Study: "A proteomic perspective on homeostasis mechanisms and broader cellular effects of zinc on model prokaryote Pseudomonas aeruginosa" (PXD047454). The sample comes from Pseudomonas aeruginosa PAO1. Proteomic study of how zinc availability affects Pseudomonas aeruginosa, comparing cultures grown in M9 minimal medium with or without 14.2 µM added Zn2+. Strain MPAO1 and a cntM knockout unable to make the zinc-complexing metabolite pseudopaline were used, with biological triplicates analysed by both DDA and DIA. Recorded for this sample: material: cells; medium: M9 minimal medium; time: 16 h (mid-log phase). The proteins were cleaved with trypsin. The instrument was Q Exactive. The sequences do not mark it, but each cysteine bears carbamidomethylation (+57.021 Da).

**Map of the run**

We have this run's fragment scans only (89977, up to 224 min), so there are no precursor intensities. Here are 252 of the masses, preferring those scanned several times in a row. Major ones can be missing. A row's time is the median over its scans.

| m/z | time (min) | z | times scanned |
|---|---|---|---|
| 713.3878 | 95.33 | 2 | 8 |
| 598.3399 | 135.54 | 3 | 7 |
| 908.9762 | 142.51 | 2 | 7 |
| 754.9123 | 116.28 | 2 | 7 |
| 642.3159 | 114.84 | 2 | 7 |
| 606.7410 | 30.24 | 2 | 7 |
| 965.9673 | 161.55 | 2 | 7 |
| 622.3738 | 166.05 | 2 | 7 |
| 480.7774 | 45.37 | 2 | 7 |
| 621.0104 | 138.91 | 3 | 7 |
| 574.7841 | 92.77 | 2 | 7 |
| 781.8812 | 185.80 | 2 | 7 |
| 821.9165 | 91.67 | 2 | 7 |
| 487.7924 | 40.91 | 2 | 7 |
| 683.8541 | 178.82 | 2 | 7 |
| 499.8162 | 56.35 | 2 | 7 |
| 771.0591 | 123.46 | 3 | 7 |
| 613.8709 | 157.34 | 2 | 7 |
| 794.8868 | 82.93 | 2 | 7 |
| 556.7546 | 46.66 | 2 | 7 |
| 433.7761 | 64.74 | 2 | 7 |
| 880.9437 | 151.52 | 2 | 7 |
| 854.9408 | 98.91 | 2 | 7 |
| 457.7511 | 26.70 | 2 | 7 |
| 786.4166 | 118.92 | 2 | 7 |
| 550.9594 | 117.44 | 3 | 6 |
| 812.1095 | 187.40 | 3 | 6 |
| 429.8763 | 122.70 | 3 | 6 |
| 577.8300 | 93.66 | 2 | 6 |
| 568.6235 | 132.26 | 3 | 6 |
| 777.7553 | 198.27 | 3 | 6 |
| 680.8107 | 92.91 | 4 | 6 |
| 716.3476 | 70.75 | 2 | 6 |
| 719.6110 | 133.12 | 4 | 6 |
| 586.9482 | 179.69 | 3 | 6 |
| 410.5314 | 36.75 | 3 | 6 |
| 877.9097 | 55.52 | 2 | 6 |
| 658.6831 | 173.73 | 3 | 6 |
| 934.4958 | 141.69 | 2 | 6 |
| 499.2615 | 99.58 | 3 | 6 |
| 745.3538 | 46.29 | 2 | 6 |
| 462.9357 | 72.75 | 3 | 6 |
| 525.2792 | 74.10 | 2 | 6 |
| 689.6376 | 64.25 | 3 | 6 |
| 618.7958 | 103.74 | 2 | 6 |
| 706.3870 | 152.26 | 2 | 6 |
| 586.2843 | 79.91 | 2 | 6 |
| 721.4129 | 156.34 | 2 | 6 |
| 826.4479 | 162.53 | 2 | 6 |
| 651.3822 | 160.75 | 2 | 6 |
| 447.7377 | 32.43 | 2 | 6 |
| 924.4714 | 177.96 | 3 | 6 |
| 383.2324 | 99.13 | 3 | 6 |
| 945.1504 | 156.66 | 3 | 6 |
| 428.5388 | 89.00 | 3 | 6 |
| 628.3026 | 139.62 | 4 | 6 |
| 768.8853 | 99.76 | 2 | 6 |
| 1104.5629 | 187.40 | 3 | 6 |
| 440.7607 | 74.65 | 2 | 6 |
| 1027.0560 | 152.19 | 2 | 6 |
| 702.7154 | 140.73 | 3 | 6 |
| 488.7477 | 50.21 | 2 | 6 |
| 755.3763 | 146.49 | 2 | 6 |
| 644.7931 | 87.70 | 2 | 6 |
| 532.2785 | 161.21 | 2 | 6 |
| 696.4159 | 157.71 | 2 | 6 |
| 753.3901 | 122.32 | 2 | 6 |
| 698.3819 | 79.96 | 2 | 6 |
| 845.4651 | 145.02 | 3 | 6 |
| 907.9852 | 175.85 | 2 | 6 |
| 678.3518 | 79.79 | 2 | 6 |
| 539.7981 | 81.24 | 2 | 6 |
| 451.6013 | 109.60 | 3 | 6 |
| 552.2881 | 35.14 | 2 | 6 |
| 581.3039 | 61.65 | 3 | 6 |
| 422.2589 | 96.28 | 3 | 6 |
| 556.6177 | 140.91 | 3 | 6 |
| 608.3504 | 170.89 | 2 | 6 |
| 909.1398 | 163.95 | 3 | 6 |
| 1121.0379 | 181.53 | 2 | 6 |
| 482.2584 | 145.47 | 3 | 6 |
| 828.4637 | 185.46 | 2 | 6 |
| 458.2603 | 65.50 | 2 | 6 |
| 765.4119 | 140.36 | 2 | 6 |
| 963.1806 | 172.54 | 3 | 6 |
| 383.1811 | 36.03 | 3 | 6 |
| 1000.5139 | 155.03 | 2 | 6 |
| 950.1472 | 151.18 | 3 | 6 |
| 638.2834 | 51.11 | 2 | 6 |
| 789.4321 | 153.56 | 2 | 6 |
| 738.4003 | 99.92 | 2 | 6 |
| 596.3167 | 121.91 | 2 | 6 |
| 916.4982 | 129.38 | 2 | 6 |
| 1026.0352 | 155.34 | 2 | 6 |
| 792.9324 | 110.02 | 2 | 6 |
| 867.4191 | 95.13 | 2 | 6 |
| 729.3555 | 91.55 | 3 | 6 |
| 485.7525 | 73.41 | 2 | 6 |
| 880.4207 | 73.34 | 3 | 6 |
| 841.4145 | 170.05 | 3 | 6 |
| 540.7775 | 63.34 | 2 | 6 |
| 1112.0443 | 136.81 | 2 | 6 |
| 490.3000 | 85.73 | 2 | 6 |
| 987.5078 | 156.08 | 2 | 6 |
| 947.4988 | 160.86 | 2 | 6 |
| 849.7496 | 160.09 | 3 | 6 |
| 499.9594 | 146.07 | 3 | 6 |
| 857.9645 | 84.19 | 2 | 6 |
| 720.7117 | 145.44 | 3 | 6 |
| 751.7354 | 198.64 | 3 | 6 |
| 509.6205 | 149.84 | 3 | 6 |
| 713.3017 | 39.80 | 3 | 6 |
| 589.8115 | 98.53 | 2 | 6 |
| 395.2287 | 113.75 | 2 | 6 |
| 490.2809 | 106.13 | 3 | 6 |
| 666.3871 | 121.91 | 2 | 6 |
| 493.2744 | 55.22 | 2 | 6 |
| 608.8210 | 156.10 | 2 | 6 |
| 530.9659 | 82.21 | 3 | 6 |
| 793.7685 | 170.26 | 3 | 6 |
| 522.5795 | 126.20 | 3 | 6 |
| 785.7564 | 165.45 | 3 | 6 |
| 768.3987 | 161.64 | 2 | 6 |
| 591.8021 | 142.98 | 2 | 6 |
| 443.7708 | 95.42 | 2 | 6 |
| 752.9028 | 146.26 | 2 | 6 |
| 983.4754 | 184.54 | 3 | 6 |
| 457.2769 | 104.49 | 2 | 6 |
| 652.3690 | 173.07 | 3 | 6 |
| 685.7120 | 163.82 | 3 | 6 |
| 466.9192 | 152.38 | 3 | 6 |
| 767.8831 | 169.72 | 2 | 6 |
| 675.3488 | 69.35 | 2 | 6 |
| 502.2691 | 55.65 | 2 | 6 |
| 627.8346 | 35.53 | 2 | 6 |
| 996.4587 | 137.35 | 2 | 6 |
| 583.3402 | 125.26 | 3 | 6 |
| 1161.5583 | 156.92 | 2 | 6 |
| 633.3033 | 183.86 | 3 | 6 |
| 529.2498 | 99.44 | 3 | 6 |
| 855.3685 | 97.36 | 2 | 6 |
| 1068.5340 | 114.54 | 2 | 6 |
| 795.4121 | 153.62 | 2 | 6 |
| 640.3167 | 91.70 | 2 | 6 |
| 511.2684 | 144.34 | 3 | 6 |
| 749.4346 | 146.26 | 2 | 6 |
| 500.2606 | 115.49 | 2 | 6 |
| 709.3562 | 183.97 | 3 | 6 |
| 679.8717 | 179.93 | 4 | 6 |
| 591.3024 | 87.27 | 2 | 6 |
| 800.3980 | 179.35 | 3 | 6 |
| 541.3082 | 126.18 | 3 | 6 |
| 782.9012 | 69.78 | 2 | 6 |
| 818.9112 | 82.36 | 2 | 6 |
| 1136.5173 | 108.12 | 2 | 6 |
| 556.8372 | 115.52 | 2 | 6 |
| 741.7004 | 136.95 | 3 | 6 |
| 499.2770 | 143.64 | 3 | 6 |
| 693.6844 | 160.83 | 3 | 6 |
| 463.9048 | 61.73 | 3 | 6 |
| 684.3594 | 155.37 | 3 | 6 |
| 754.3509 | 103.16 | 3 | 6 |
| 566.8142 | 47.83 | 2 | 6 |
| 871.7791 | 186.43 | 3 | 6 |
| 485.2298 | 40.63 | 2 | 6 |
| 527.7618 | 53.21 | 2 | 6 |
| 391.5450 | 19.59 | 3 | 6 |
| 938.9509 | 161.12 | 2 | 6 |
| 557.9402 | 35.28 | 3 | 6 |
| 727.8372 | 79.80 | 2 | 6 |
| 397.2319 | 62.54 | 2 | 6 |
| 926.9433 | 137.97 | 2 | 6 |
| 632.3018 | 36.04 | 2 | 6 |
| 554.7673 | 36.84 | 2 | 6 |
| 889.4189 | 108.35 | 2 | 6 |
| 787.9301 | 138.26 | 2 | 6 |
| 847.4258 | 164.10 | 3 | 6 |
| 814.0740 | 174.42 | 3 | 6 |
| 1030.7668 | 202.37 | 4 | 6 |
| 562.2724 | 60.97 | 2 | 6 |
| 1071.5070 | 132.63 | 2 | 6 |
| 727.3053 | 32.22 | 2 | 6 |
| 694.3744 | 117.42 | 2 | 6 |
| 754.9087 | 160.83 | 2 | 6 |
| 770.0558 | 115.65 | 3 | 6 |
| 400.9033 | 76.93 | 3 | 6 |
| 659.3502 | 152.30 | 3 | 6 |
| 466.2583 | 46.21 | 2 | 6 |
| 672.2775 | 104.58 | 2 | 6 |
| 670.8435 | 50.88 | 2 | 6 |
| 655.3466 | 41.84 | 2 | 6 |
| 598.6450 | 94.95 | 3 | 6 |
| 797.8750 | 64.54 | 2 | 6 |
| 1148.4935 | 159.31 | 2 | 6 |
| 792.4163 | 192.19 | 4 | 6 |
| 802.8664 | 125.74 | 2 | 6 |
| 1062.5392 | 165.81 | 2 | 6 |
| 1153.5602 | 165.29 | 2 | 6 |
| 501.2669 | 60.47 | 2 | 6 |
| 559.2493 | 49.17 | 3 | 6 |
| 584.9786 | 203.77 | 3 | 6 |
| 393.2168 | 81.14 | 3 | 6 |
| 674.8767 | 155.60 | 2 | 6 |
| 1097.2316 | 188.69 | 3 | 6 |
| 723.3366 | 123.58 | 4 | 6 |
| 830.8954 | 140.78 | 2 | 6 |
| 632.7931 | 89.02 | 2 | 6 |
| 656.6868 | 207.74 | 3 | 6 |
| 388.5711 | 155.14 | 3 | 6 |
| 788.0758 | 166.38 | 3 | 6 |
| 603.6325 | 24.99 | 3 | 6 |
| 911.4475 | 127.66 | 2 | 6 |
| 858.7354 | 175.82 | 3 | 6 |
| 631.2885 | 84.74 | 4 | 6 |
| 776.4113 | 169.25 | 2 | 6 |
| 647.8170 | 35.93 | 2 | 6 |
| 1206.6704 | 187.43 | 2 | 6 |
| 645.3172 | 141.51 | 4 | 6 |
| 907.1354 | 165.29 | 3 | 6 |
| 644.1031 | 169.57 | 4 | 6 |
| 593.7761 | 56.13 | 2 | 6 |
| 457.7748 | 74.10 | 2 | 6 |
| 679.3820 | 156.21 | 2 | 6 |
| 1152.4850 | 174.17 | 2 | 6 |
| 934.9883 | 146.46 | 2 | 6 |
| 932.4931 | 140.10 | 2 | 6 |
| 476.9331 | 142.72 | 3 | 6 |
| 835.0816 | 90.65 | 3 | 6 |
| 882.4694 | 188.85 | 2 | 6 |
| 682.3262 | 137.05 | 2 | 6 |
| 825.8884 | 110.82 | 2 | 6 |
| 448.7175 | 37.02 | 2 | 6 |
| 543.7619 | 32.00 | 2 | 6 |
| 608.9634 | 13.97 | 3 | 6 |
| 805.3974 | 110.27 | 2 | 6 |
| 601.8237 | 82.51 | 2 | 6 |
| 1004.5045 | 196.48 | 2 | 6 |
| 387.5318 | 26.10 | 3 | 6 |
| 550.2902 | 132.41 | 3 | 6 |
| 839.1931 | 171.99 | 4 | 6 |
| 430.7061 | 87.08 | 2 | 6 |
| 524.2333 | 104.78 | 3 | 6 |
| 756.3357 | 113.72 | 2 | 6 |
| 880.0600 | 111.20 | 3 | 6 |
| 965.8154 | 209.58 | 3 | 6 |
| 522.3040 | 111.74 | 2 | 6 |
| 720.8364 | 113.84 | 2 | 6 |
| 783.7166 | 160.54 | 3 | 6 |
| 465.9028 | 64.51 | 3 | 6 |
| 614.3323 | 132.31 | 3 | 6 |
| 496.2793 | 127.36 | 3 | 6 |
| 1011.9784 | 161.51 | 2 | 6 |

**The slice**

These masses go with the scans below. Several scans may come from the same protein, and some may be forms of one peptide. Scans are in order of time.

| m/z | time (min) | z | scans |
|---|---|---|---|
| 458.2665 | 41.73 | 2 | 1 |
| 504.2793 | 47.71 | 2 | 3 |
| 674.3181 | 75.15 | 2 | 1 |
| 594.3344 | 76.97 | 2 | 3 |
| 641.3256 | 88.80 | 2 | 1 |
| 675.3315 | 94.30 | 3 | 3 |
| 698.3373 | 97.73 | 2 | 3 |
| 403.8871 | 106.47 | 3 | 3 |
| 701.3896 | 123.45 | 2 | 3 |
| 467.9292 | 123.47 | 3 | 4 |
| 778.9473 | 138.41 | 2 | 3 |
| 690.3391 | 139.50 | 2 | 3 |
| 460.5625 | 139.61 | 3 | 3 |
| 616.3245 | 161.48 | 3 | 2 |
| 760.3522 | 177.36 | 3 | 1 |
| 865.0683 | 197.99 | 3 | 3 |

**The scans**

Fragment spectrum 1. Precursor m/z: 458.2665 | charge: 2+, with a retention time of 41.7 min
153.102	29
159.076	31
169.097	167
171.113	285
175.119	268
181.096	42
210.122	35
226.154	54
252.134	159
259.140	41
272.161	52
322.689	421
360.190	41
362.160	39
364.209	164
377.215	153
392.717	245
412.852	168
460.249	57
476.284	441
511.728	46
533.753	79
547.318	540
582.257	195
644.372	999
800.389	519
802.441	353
Leading candidate: IGTPAVTTR
Assignment confidence: 0.99
Protein: Serine hydroxymethyltransferase 3 (glyA3, Q9HVI7) (or a close relative)
Interpreted peaks: y1 (175.119); y3 (377.215); y4 (476.284); y5 (547.318); y6 (644.372); y6(2+) (322.689); y8 (802.441); b2 (171.113); b3 (272.161); y2-NH3 (259.140); y3-NH3 (360.190); y7-H2O(2+) (364.209); y8-H2O(2+) (392.717); b2-H2O (153.102); internal-GT (159.076); internal-PA (169.097)

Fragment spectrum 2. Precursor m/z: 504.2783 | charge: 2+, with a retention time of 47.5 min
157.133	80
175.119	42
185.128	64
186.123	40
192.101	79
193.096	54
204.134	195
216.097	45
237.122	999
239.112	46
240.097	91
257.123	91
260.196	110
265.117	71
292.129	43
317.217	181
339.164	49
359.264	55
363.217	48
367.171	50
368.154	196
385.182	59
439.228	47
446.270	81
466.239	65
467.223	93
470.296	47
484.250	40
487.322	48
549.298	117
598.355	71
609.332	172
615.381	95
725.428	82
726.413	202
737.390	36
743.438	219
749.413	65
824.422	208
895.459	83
Leading candidate: TYQQQVLK
Assignment confidence: 0.99
Protein: Serine hydroxymethyltransferase 3 (glyA3, Q9HVI7)
Interpreted peaks: y2 (260.196); y3 (359.264); y4 (487.322); y5 (615.381); y6 (743.438); b2 (265.117); y4-NH3 (470.296); y5-NH3 (598.355); y6-NH3 (726.413); a2 (237.122); internal-QQ (257.123); internal-YQ (292.129); internal-QQQ (385.182); internal-QQQV (484.250)
Probable second peptide in the scan: LASQYTVAR (2+), giving y1 (175.119); b2 (185.128); y4 (446.270); y5 (609.332); y6 (737.390); y7 (824.422); y8 (895.459)

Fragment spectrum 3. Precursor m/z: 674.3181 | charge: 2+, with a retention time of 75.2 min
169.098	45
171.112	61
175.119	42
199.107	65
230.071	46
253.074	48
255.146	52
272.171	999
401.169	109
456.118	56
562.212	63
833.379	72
Leading candidate: PTSDLPADYDPR at M+1
Assignment confidence: 0.85
Interpreted peaks: y1 (175.119); y2 (272.171); y7 (833.379); b2 (199.107); b4 (401.169); y2-NH3 (255.146); a2 (171.112); internal-PA (169.098); internal-PADYD (562.212)

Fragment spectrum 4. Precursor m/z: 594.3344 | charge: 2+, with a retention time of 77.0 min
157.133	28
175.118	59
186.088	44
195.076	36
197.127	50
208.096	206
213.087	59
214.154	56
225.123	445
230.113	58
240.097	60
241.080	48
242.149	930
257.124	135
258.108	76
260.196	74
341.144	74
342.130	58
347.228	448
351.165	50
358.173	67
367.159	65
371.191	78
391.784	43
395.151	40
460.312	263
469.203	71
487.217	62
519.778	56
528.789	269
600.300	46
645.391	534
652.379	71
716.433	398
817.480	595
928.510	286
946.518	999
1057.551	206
Leading candidate: LQETAGQLSLK
Assignment confidence: 0.99
Protein: Outer-membrane lipoprotein carrier protein (lolA, Q9I0M4)
Interpreted peaks: y2 (260.196); y3 (347.228); y4 (460.312); y6 (645.391); y7 (716.433); y8 (817.480); y9 (946.518); b2 (242.149); b3 (371.191); b6 (600.300); y9-H2O (928.510); y10-NH3 (1057.551); y10-H2O(2+) (528.789); b2-NH3 (225.123); a2 (214.154); internal-GQ (186.088); internal-TAG (230.113); internal-QE-H2O (240.097); internal-AGQ (257.124); internal-QE (258.108); internal-TAGQ (358.173)

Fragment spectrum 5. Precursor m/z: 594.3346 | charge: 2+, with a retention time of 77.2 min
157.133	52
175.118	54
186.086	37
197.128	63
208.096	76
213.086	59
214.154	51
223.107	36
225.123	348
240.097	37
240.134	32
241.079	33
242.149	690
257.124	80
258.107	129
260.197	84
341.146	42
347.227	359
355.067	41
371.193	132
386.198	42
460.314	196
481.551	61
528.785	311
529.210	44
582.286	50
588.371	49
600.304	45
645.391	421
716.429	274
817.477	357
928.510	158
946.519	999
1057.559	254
Same precursor as scan 4 and at about the same time. The peaks in common include scan 4's b6, y2, y3, y4, y6, y7, y8 and y9.
Leading candidate: LQETAGQLSLK
Assignment confidence: 0.99
Protein: Outer-membrane lipoprotein carrier protein (lolA, Q9I0M4)
Interpreted peaks: y2 (260.197); y3 (347.227); y4 (460.314); y5 (588.371); y6 (645.391); y7 (716.429); y8 (817.477); y9 (946.519); b2 (242.149); b3 (371.193); b6 (600.304); y9-H2O (928.510); y10-NH3 (1057.559); y10-H2O(2+) (528.785); b2-NH3 (225.123); b6-H2O (582.286); a2 (214.154); internal-GQ (186.086); internal-QE-H2O (240.097); internal-AGQ (257.124); internal-QE (258.107)

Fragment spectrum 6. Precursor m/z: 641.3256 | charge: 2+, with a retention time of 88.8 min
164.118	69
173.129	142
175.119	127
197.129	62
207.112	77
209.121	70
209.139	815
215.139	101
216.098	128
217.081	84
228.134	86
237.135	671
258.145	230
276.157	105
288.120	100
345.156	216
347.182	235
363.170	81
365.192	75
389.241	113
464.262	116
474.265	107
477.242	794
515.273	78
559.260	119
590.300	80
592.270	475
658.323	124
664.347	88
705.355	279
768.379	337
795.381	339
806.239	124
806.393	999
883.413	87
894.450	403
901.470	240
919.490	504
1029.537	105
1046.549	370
Leading candidate: FSQLTLDGSGTR
Assignment confidence: 0.99
Protein: Outer-membrane lipoprotein carrier protein (lolA, Q9I0M4)
Interpreted peaks: y1 (175.119); y5 (477.242); y6 (592.270); y7 (705.355); y8 (806.393); y9 (919.490); b3 (363.170); y6-NH3(2+) (288.120); y9-H2O (901.470); y10-H2O (1029.537); y10-H2O(2+) (515.273); b3-H2O (345.156); a2 (207.112); internal-LT-H2O (197.129); internal-LT (215.139); internal-SQ (216.098)
Probable second peptide in the scan: HVQVAEMVIEK (2+), giving b2 (237.135); y2 (276.157); b3 (365.192); y3 (389.241); b4 (464.262); b6 (664.347); b7 (795.381); b8 (894.450)

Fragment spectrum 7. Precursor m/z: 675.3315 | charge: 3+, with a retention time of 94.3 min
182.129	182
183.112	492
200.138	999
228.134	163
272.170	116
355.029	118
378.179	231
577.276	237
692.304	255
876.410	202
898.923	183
Leading candidate: QVPASSHADIAAALDAQCAK
Assignment confidence: 0.90
Protein: Dihydrofolate synthase/folylpolyglutamate synthase (folC, Q9HZA8)
Interpreted peaks: y3 (378.179); y5 (577.276); y6 (692.304); y8 (876.410); y18(2+) (898.923); b2 (228.134); a2 (200.138)

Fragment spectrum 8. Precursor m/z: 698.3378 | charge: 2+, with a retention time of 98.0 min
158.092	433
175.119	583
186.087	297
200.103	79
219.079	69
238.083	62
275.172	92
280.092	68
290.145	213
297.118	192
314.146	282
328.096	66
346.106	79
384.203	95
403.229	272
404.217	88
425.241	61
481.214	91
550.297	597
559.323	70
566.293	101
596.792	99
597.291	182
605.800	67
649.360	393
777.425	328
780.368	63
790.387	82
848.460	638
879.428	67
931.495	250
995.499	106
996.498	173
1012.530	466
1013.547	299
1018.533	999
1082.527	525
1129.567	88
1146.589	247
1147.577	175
Leading candidate: NAQSM(+15.99)AQVFLDR
Assignment confidence: 0.99
Protein: Serine hydroxymethyltransferase 3 (glyA3, Q9HVI7)
Interpreted peaks: y1 (175.119); y2 (290.145); y3 (403.229); y4 (550.297); y5 (649.360); y6 (777.425); y7 (848.460); y8 (995.499); y9 (1082.527); y10(2+) (605.800); b2 (186.087); b3 (314.146); y8-CH4SO (931.495); y9-CH4SO (1018.533); y10-CH4SO (1146.589); y10-H2O(2+) (596.792); b3-NH3 (297.118); a2 (158.092); internal-AQ (200.103); internal-M(+15.99)A (219.079)

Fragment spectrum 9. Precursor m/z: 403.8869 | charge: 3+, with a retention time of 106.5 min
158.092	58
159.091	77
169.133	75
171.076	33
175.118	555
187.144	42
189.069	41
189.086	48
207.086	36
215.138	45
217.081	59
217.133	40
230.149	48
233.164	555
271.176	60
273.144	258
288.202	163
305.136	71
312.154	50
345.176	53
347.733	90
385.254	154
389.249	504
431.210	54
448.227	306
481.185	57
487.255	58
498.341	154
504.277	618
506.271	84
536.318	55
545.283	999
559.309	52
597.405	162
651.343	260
Leading candidate: TKDTLFDTLR
Assignment confidence: 0.99
Protein: Outer-membrane lipoprotein carrier protein (lolA, Q9I0M4)
Interpreted peaks: y1 (175.118); y2 (288.202); y3 (389.249); y4 (504.277); y5 (651.343); b2 (230.149); b3 (345.176); b5 (559.309); y1-NH3 (158.092); y2-NH3 (271.176); y4-NH3 (487.255); internal-TL-CO (187.144); internal-DT-CO (189.086); internal-TL (215.138); internal-DT (217.081)

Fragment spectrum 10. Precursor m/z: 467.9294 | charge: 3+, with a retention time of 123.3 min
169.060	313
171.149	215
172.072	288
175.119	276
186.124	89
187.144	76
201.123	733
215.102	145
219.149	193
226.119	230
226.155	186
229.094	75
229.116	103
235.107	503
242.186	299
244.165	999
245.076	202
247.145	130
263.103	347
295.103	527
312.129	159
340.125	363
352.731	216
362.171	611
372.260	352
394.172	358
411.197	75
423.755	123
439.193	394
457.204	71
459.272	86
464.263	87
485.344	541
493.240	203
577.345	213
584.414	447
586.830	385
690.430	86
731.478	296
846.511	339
Leading candidate: EGGNVVDFVLKPK
Assignment confidence: 0.99
Protein: Outer-membrane lipoprotein carrier protein (lolA, Q9I0M4)
Interpreted peaks: y2 (244.165); y3 (372.260); y4 (485.344); y5 (584.414); y6 (731.478); y7 (846.511); y7(2+) (423.755); b5 (457.204); y2-H2O (226.155); b2-H2O (169.060); b4-H2O (340.125); b5-H2O (439.193); internal-GGN (229.094); internal-VDF (362.171)

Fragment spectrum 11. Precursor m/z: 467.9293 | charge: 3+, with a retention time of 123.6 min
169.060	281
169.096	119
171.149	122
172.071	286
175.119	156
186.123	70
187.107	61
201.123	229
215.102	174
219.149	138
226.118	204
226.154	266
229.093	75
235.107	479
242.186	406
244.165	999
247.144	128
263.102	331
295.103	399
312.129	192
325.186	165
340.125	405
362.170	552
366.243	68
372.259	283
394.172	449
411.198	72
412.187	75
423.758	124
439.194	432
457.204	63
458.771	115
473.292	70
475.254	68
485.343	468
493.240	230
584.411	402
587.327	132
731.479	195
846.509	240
The same precursor as scan 10 and at about the same time. The peaks in common include scan 10's b5, y2, y3, y4, y5, y6, y7 and y7(2+).
Leading candidate: EGGNVVDFVLKPK
Assignment confidence: 0.99
Protein: Outer-membrane lipoprotein carrier protein (lolA, Q9I0M4)
Interpreted peaks: y2 (244.165); y3 (372.259); y4 (485.343); y5 (584.411); y6 (731.479); y6(2+) (366.243); y7 (846.509); y7(2+) (423.758); y8(2+) (473.292); b5 (457.204); y2-H2O (226.154); b2-H2O (169.060); b4-H2O (340.125); b5-H2O (439.194); internal-GN (172.071); internal-VD-CO (187.107); internal-VD (215.102); internal-FV-CO (219.149); internal-GGN (229.093); internal-DF-CO (235.107); internal-LK (242.186); internal-FV (247.144); internal-DF (263.102); internal-VDF (362.170); internal-DFVL (475.254)

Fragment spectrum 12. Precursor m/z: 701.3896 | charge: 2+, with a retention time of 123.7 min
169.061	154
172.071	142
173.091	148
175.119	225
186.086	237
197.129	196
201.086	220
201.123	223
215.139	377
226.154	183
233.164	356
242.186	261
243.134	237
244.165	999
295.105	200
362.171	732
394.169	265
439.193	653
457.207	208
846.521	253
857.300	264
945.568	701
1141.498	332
The same neutral mass as scan 11, at another charge and at about the same time. Shared peaks include that scan's b5, y2 and y7.
Leading candidate: EGGNVVDFVLKPK
Assignment confidence: 0.90
Protein: Outer-membrane lipoprotein carrier protein (lolA, Q9I0M4)
Interpreted peaks: y2 (244.165); y7 (846.521); y8 (945.568); b5 (457.207); y2-H2O (226.154); b2-H2O (169.061); b5-H2O (439.193); internal-VDF (362.171)

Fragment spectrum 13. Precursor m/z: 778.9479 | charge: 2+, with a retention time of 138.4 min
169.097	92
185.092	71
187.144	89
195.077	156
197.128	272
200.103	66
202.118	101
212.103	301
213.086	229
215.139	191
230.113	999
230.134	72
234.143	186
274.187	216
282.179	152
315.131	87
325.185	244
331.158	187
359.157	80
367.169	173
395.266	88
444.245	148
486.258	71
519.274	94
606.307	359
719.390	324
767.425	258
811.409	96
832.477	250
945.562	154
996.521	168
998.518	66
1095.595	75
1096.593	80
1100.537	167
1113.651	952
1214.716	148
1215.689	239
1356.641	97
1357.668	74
Leading candidate: LTQTPALLLSGDISK
Assignment confidence: 0.99
Protein: Outer-membrane lipoprotein carrier protein (lolA, Q9I0M4)
Interpreted peaks: y2 (234.143); y5 (519.274); y6 (606.307); y7 (719.390); y8 (832.477); y9 (945.562); y11 (1113.651); b2 (215.139); b4 (444.245); b2-H2O (197.128); b3-H2O (325.185); a2 (187.144); internal-PA (169.097); internal-TQ-CO (202.118); internal-TQ-H2O (212.103); internal-TQ (230.113); internal-PAL (282.179); internal-TQT (331.158); internal-PALL (395.266)

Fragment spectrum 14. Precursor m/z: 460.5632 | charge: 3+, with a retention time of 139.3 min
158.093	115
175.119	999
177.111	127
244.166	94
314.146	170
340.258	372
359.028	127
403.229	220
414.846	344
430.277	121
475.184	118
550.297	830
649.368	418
Against scan 8, this peptide measures about 15.99 Da lighter. The peaks in common include that scan's b3, y1, y3, y4 and y5.
Leading candidate: NAQSMAQVFLDR
Assignment confidence: 0.60
Could also be: NAQAM(+15.99)AQVFIDR, 0.30
More than one peptide fits the precursor and some of the fragments.
Protein: Serine hydroxymethyltransferase 3 (glyA3, Q9HVI7), if the peptide is right
Interpreted peaks for the first candidate: y1 (175.119); y3 (403.229); y4 (550.297); y5 (649.368); b3 (314.146); a2 (158.093)

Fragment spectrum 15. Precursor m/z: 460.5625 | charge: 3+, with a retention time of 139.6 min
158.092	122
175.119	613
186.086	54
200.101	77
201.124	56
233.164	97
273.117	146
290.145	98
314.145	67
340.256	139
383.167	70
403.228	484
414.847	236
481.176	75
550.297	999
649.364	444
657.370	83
Against scan 8, the neutral mass is about 16.00 Da lighter. Shared peaks include scan 8's b2, b3, y1, y2, y3, y4 and y5.
Leading candidate: NAQSMAQVFLDR
Assignment confidence: 0.90
Could also be: NAQAM(+15.99)AQVFIDR, 0.10
More than one peptide fits the precursor and some of the fragments.
Protein: Serine hydroxymethyltransferase 3 (glyA3, Q9HVI7)
Interpreted peaks for the first candidate: y1 (175.119); y2 (290.145); y3 (403.228); y4 (550.297); y5 (649.364); b2 (186.086); b3 (314.145); y2-NH3 (273.117); b4-H2O (383.167); a2 (158.092); internal-AQ (200.101)

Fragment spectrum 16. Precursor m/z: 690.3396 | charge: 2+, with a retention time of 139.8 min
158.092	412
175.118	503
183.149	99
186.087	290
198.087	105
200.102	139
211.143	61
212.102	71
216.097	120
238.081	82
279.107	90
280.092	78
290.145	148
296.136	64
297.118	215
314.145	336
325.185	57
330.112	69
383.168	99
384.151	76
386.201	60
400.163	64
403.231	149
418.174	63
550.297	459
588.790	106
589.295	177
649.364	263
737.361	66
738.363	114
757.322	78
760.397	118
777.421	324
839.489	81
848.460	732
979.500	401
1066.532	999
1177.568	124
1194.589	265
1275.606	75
The same neutral mass as scan 15, at another charge and at about the same time. The peaks in common include scan 15's b2, b3, y1, y2, y3, y4 and y5.
Leading candidate: NAQSMAQVFLDR
Assignment confidence: 0.99
Protein: Serine hydroxymethyltransferase 3 (glyA3, Q9HVI7)
Interpreted peaks: y1 (175.118); y2 (290.145); y3 (403.231); y4 (550.297); y5 (649.364); y6 (777.421); y7 (848.460); y8 (979.500); y9 (1066.532); y10 (1194.589); b2 (186.087); b3 (314.145); y3-NH3 (386.201); y6-NH3 (760.397); y10-NH3 (1177.568); y10-H2O(2+) (588.790); b3-H2O (296.136); b3-NH3 (297.118); b4-H2O (383.168); b4-NH3 (384.151); a2 (158.092); internal-QS-H2O (198.087); internal-AQ (200.102); internal-QS (216.097); internal-AQSM (418.174)

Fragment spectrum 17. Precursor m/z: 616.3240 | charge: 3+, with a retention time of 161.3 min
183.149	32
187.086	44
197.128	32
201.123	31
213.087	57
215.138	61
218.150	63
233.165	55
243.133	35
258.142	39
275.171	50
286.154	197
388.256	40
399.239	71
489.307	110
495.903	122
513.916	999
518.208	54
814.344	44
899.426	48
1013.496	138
Leading candidate: VWLYDPDLEQVTIQK
Assignment confidence: 0.90
Protein: Outer-membrane lipoprotein carrier protein (lolA, Q9I0M4)
Interpreted peaks: y2 (275.171); y3 (388.256); y4 (489.307); b2 (286.154); b3 (399.239); y2-NH3 (258.142)

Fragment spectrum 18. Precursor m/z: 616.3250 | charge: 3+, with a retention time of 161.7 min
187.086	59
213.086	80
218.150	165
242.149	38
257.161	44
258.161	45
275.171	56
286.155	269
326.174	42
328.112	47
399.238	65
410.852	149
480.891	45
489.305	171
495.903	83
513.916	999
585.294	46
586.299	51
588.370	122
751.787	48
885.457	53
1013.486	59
Same precursor as scan 17 and at about the same time. Recurring here: that scan's b2, b3, y2 and y4.
Leading candidate: VWLYDPDLEQVTIQK
Assignment confidence: 0.90
Protein: Outer-membrane lipoprotein carrier protein (lolA, Q9I0M4)
Interpreted peaks: y2 (275.171); y4 (489.305); y5 (588.370); b2 (286.155); b3 (399.238); y2-H2O (257.161); a2 (258.161); internal-PDL (326.174); internal-DPD (328.112)

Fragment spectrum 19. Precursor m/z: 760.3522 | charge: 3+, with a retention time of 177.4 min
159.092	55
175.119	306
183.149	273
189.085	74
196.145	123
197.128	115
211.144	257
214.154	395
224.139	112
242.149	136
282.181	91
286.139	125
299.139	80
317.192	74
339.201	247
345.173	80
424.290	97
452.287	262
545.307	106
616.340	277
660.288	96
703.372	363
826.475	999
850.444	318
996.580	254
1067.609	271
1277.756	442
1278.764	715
Leading candidate: IDGIEAGDAQLCDAFSAVEAAR
Assignment confidence: 0.90
Protein: Dihydrofolate synthase/folylpolyglutamate synthase (folC, Q9HZA8)
Interpreted peaks: y1 (175.119); y3 (317.192); y5 (545.307); y6 (616.340); y7 (703.372); y8 (850.444); b3 (286.139)

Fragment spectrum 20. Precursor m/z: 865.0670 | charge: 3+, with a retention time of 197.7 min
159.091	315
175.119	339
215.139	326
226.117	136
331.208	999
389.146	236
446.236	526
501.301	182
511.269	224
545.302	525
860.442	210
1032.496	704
Leading candidate: ELAGWICDILENM(+15.99)GDESVVDGVR
Assignment confidence: 0.90
Protein: Serine hydroxymethyltransferase 3 (glyA3, Q9HVI7)
Interpreted peaks: y1 (175.119); y3 (331.208); y4 (446.236); y5 (545.302); y8 (860.442); y10 (1032.496); a2 (215.139); internal-ICD (389.146); immonium W (159.091)

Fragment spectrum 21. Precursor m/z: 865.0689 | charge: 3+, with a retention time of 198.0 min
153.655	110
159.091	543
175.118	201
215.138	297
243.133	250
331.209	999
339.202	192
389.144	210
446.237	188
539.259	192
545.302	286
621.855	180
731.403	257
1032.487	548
Same precursor as scan 20 and at about the same time. Recurring here: that scan's y1, y3, y4, y5 and y10.
Leading candidate: ELAGWICDILENM(+15.99)GDESVVDGVR
Assignment confidence: 0.90
Protein: Serine hydroxymethyltransferase 3 (glyA3, Q9HVI7)
Interpreted peaks: y1 (175.118); y3 (331.209); y4 (446.237); y5 (545.302); y7 (731.403); y10 (1032.487); b2 (243.133); b5-H2O (539.259); a2 (215.138); immonium W (159.091)

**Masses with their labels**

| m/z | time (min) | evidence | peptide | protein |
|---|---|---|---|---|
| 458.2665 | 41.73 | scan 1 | IGTPAVTTR | glyA3 (or a close relative) |
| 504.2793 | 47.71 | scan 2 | TYQQQVLK | glyA3 |
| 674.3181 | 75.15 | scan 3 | PTSDLPADYDPR at M+1 | - |
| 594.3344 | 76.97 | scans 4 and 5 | LQETAGQLSLK | lolA |
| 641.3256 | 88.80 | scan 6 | FSQLTLDGSGTR | lolA |
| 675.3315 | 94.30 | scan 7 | QVPASSHADIAAALDAQCAK | folC |
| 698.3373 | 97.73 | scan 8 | NAQSM(+15.99)AQVFLDR | glyA3 |
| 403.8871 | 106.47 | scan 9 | TKDTLFDTLR | lolA |
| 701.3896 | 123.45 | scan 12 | EGGNVVDFVLKPK | lolA |
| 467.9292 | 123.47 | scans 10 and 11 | EGGNVVDFVLKPK | lolA |
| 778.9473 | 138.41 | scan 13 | LTQTPALLLSGDISK | lolA |
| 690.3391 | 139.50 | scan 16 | NAQSMAQVFLDR | glyA3 |
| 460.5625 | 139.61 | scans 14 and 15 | NAQSMAQVFLDR | glyA3 |
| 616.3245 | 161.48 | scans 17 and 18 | VWLYDPDLEQVTIQK | lolA |
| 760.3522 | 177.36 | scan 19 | IDGIEAGDAQLCDAFSAVEAAR | folC |
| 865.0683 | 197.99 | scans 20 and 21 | ELAGWICDILENM(+15.99)GDESVVDGVR | glyA3 |

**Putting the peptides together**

- Scans 1, 2, 8, 15, 16, 20 and 21: 4 peptides of Serine hydroxymethyltransferase 3 (glyA3, Q9HVI7). These scans cover residues 285-304, 363-371 and 380-402 of its 417 residues. 1 of the peptides could also come from a close relative. Scan 14 may belong here too.
- Scans 4, 5, 6, 9, 10, 11, 12, 13, 17 and 18: 6 peptides of Outer-membrane lipoprotein carrier protein (lolA, Q9I0M4). These scans cover residues 44-66, 90-104, 109-123 and 134-156 of its 208 residues.
- Scans 7 and 19: 2 peptides of Dihydrofolate synthase/folylpolyglutamate synthase (folC, Q9HZA8). These scans cover residues 88-109 and 379-398 of its 429 residues.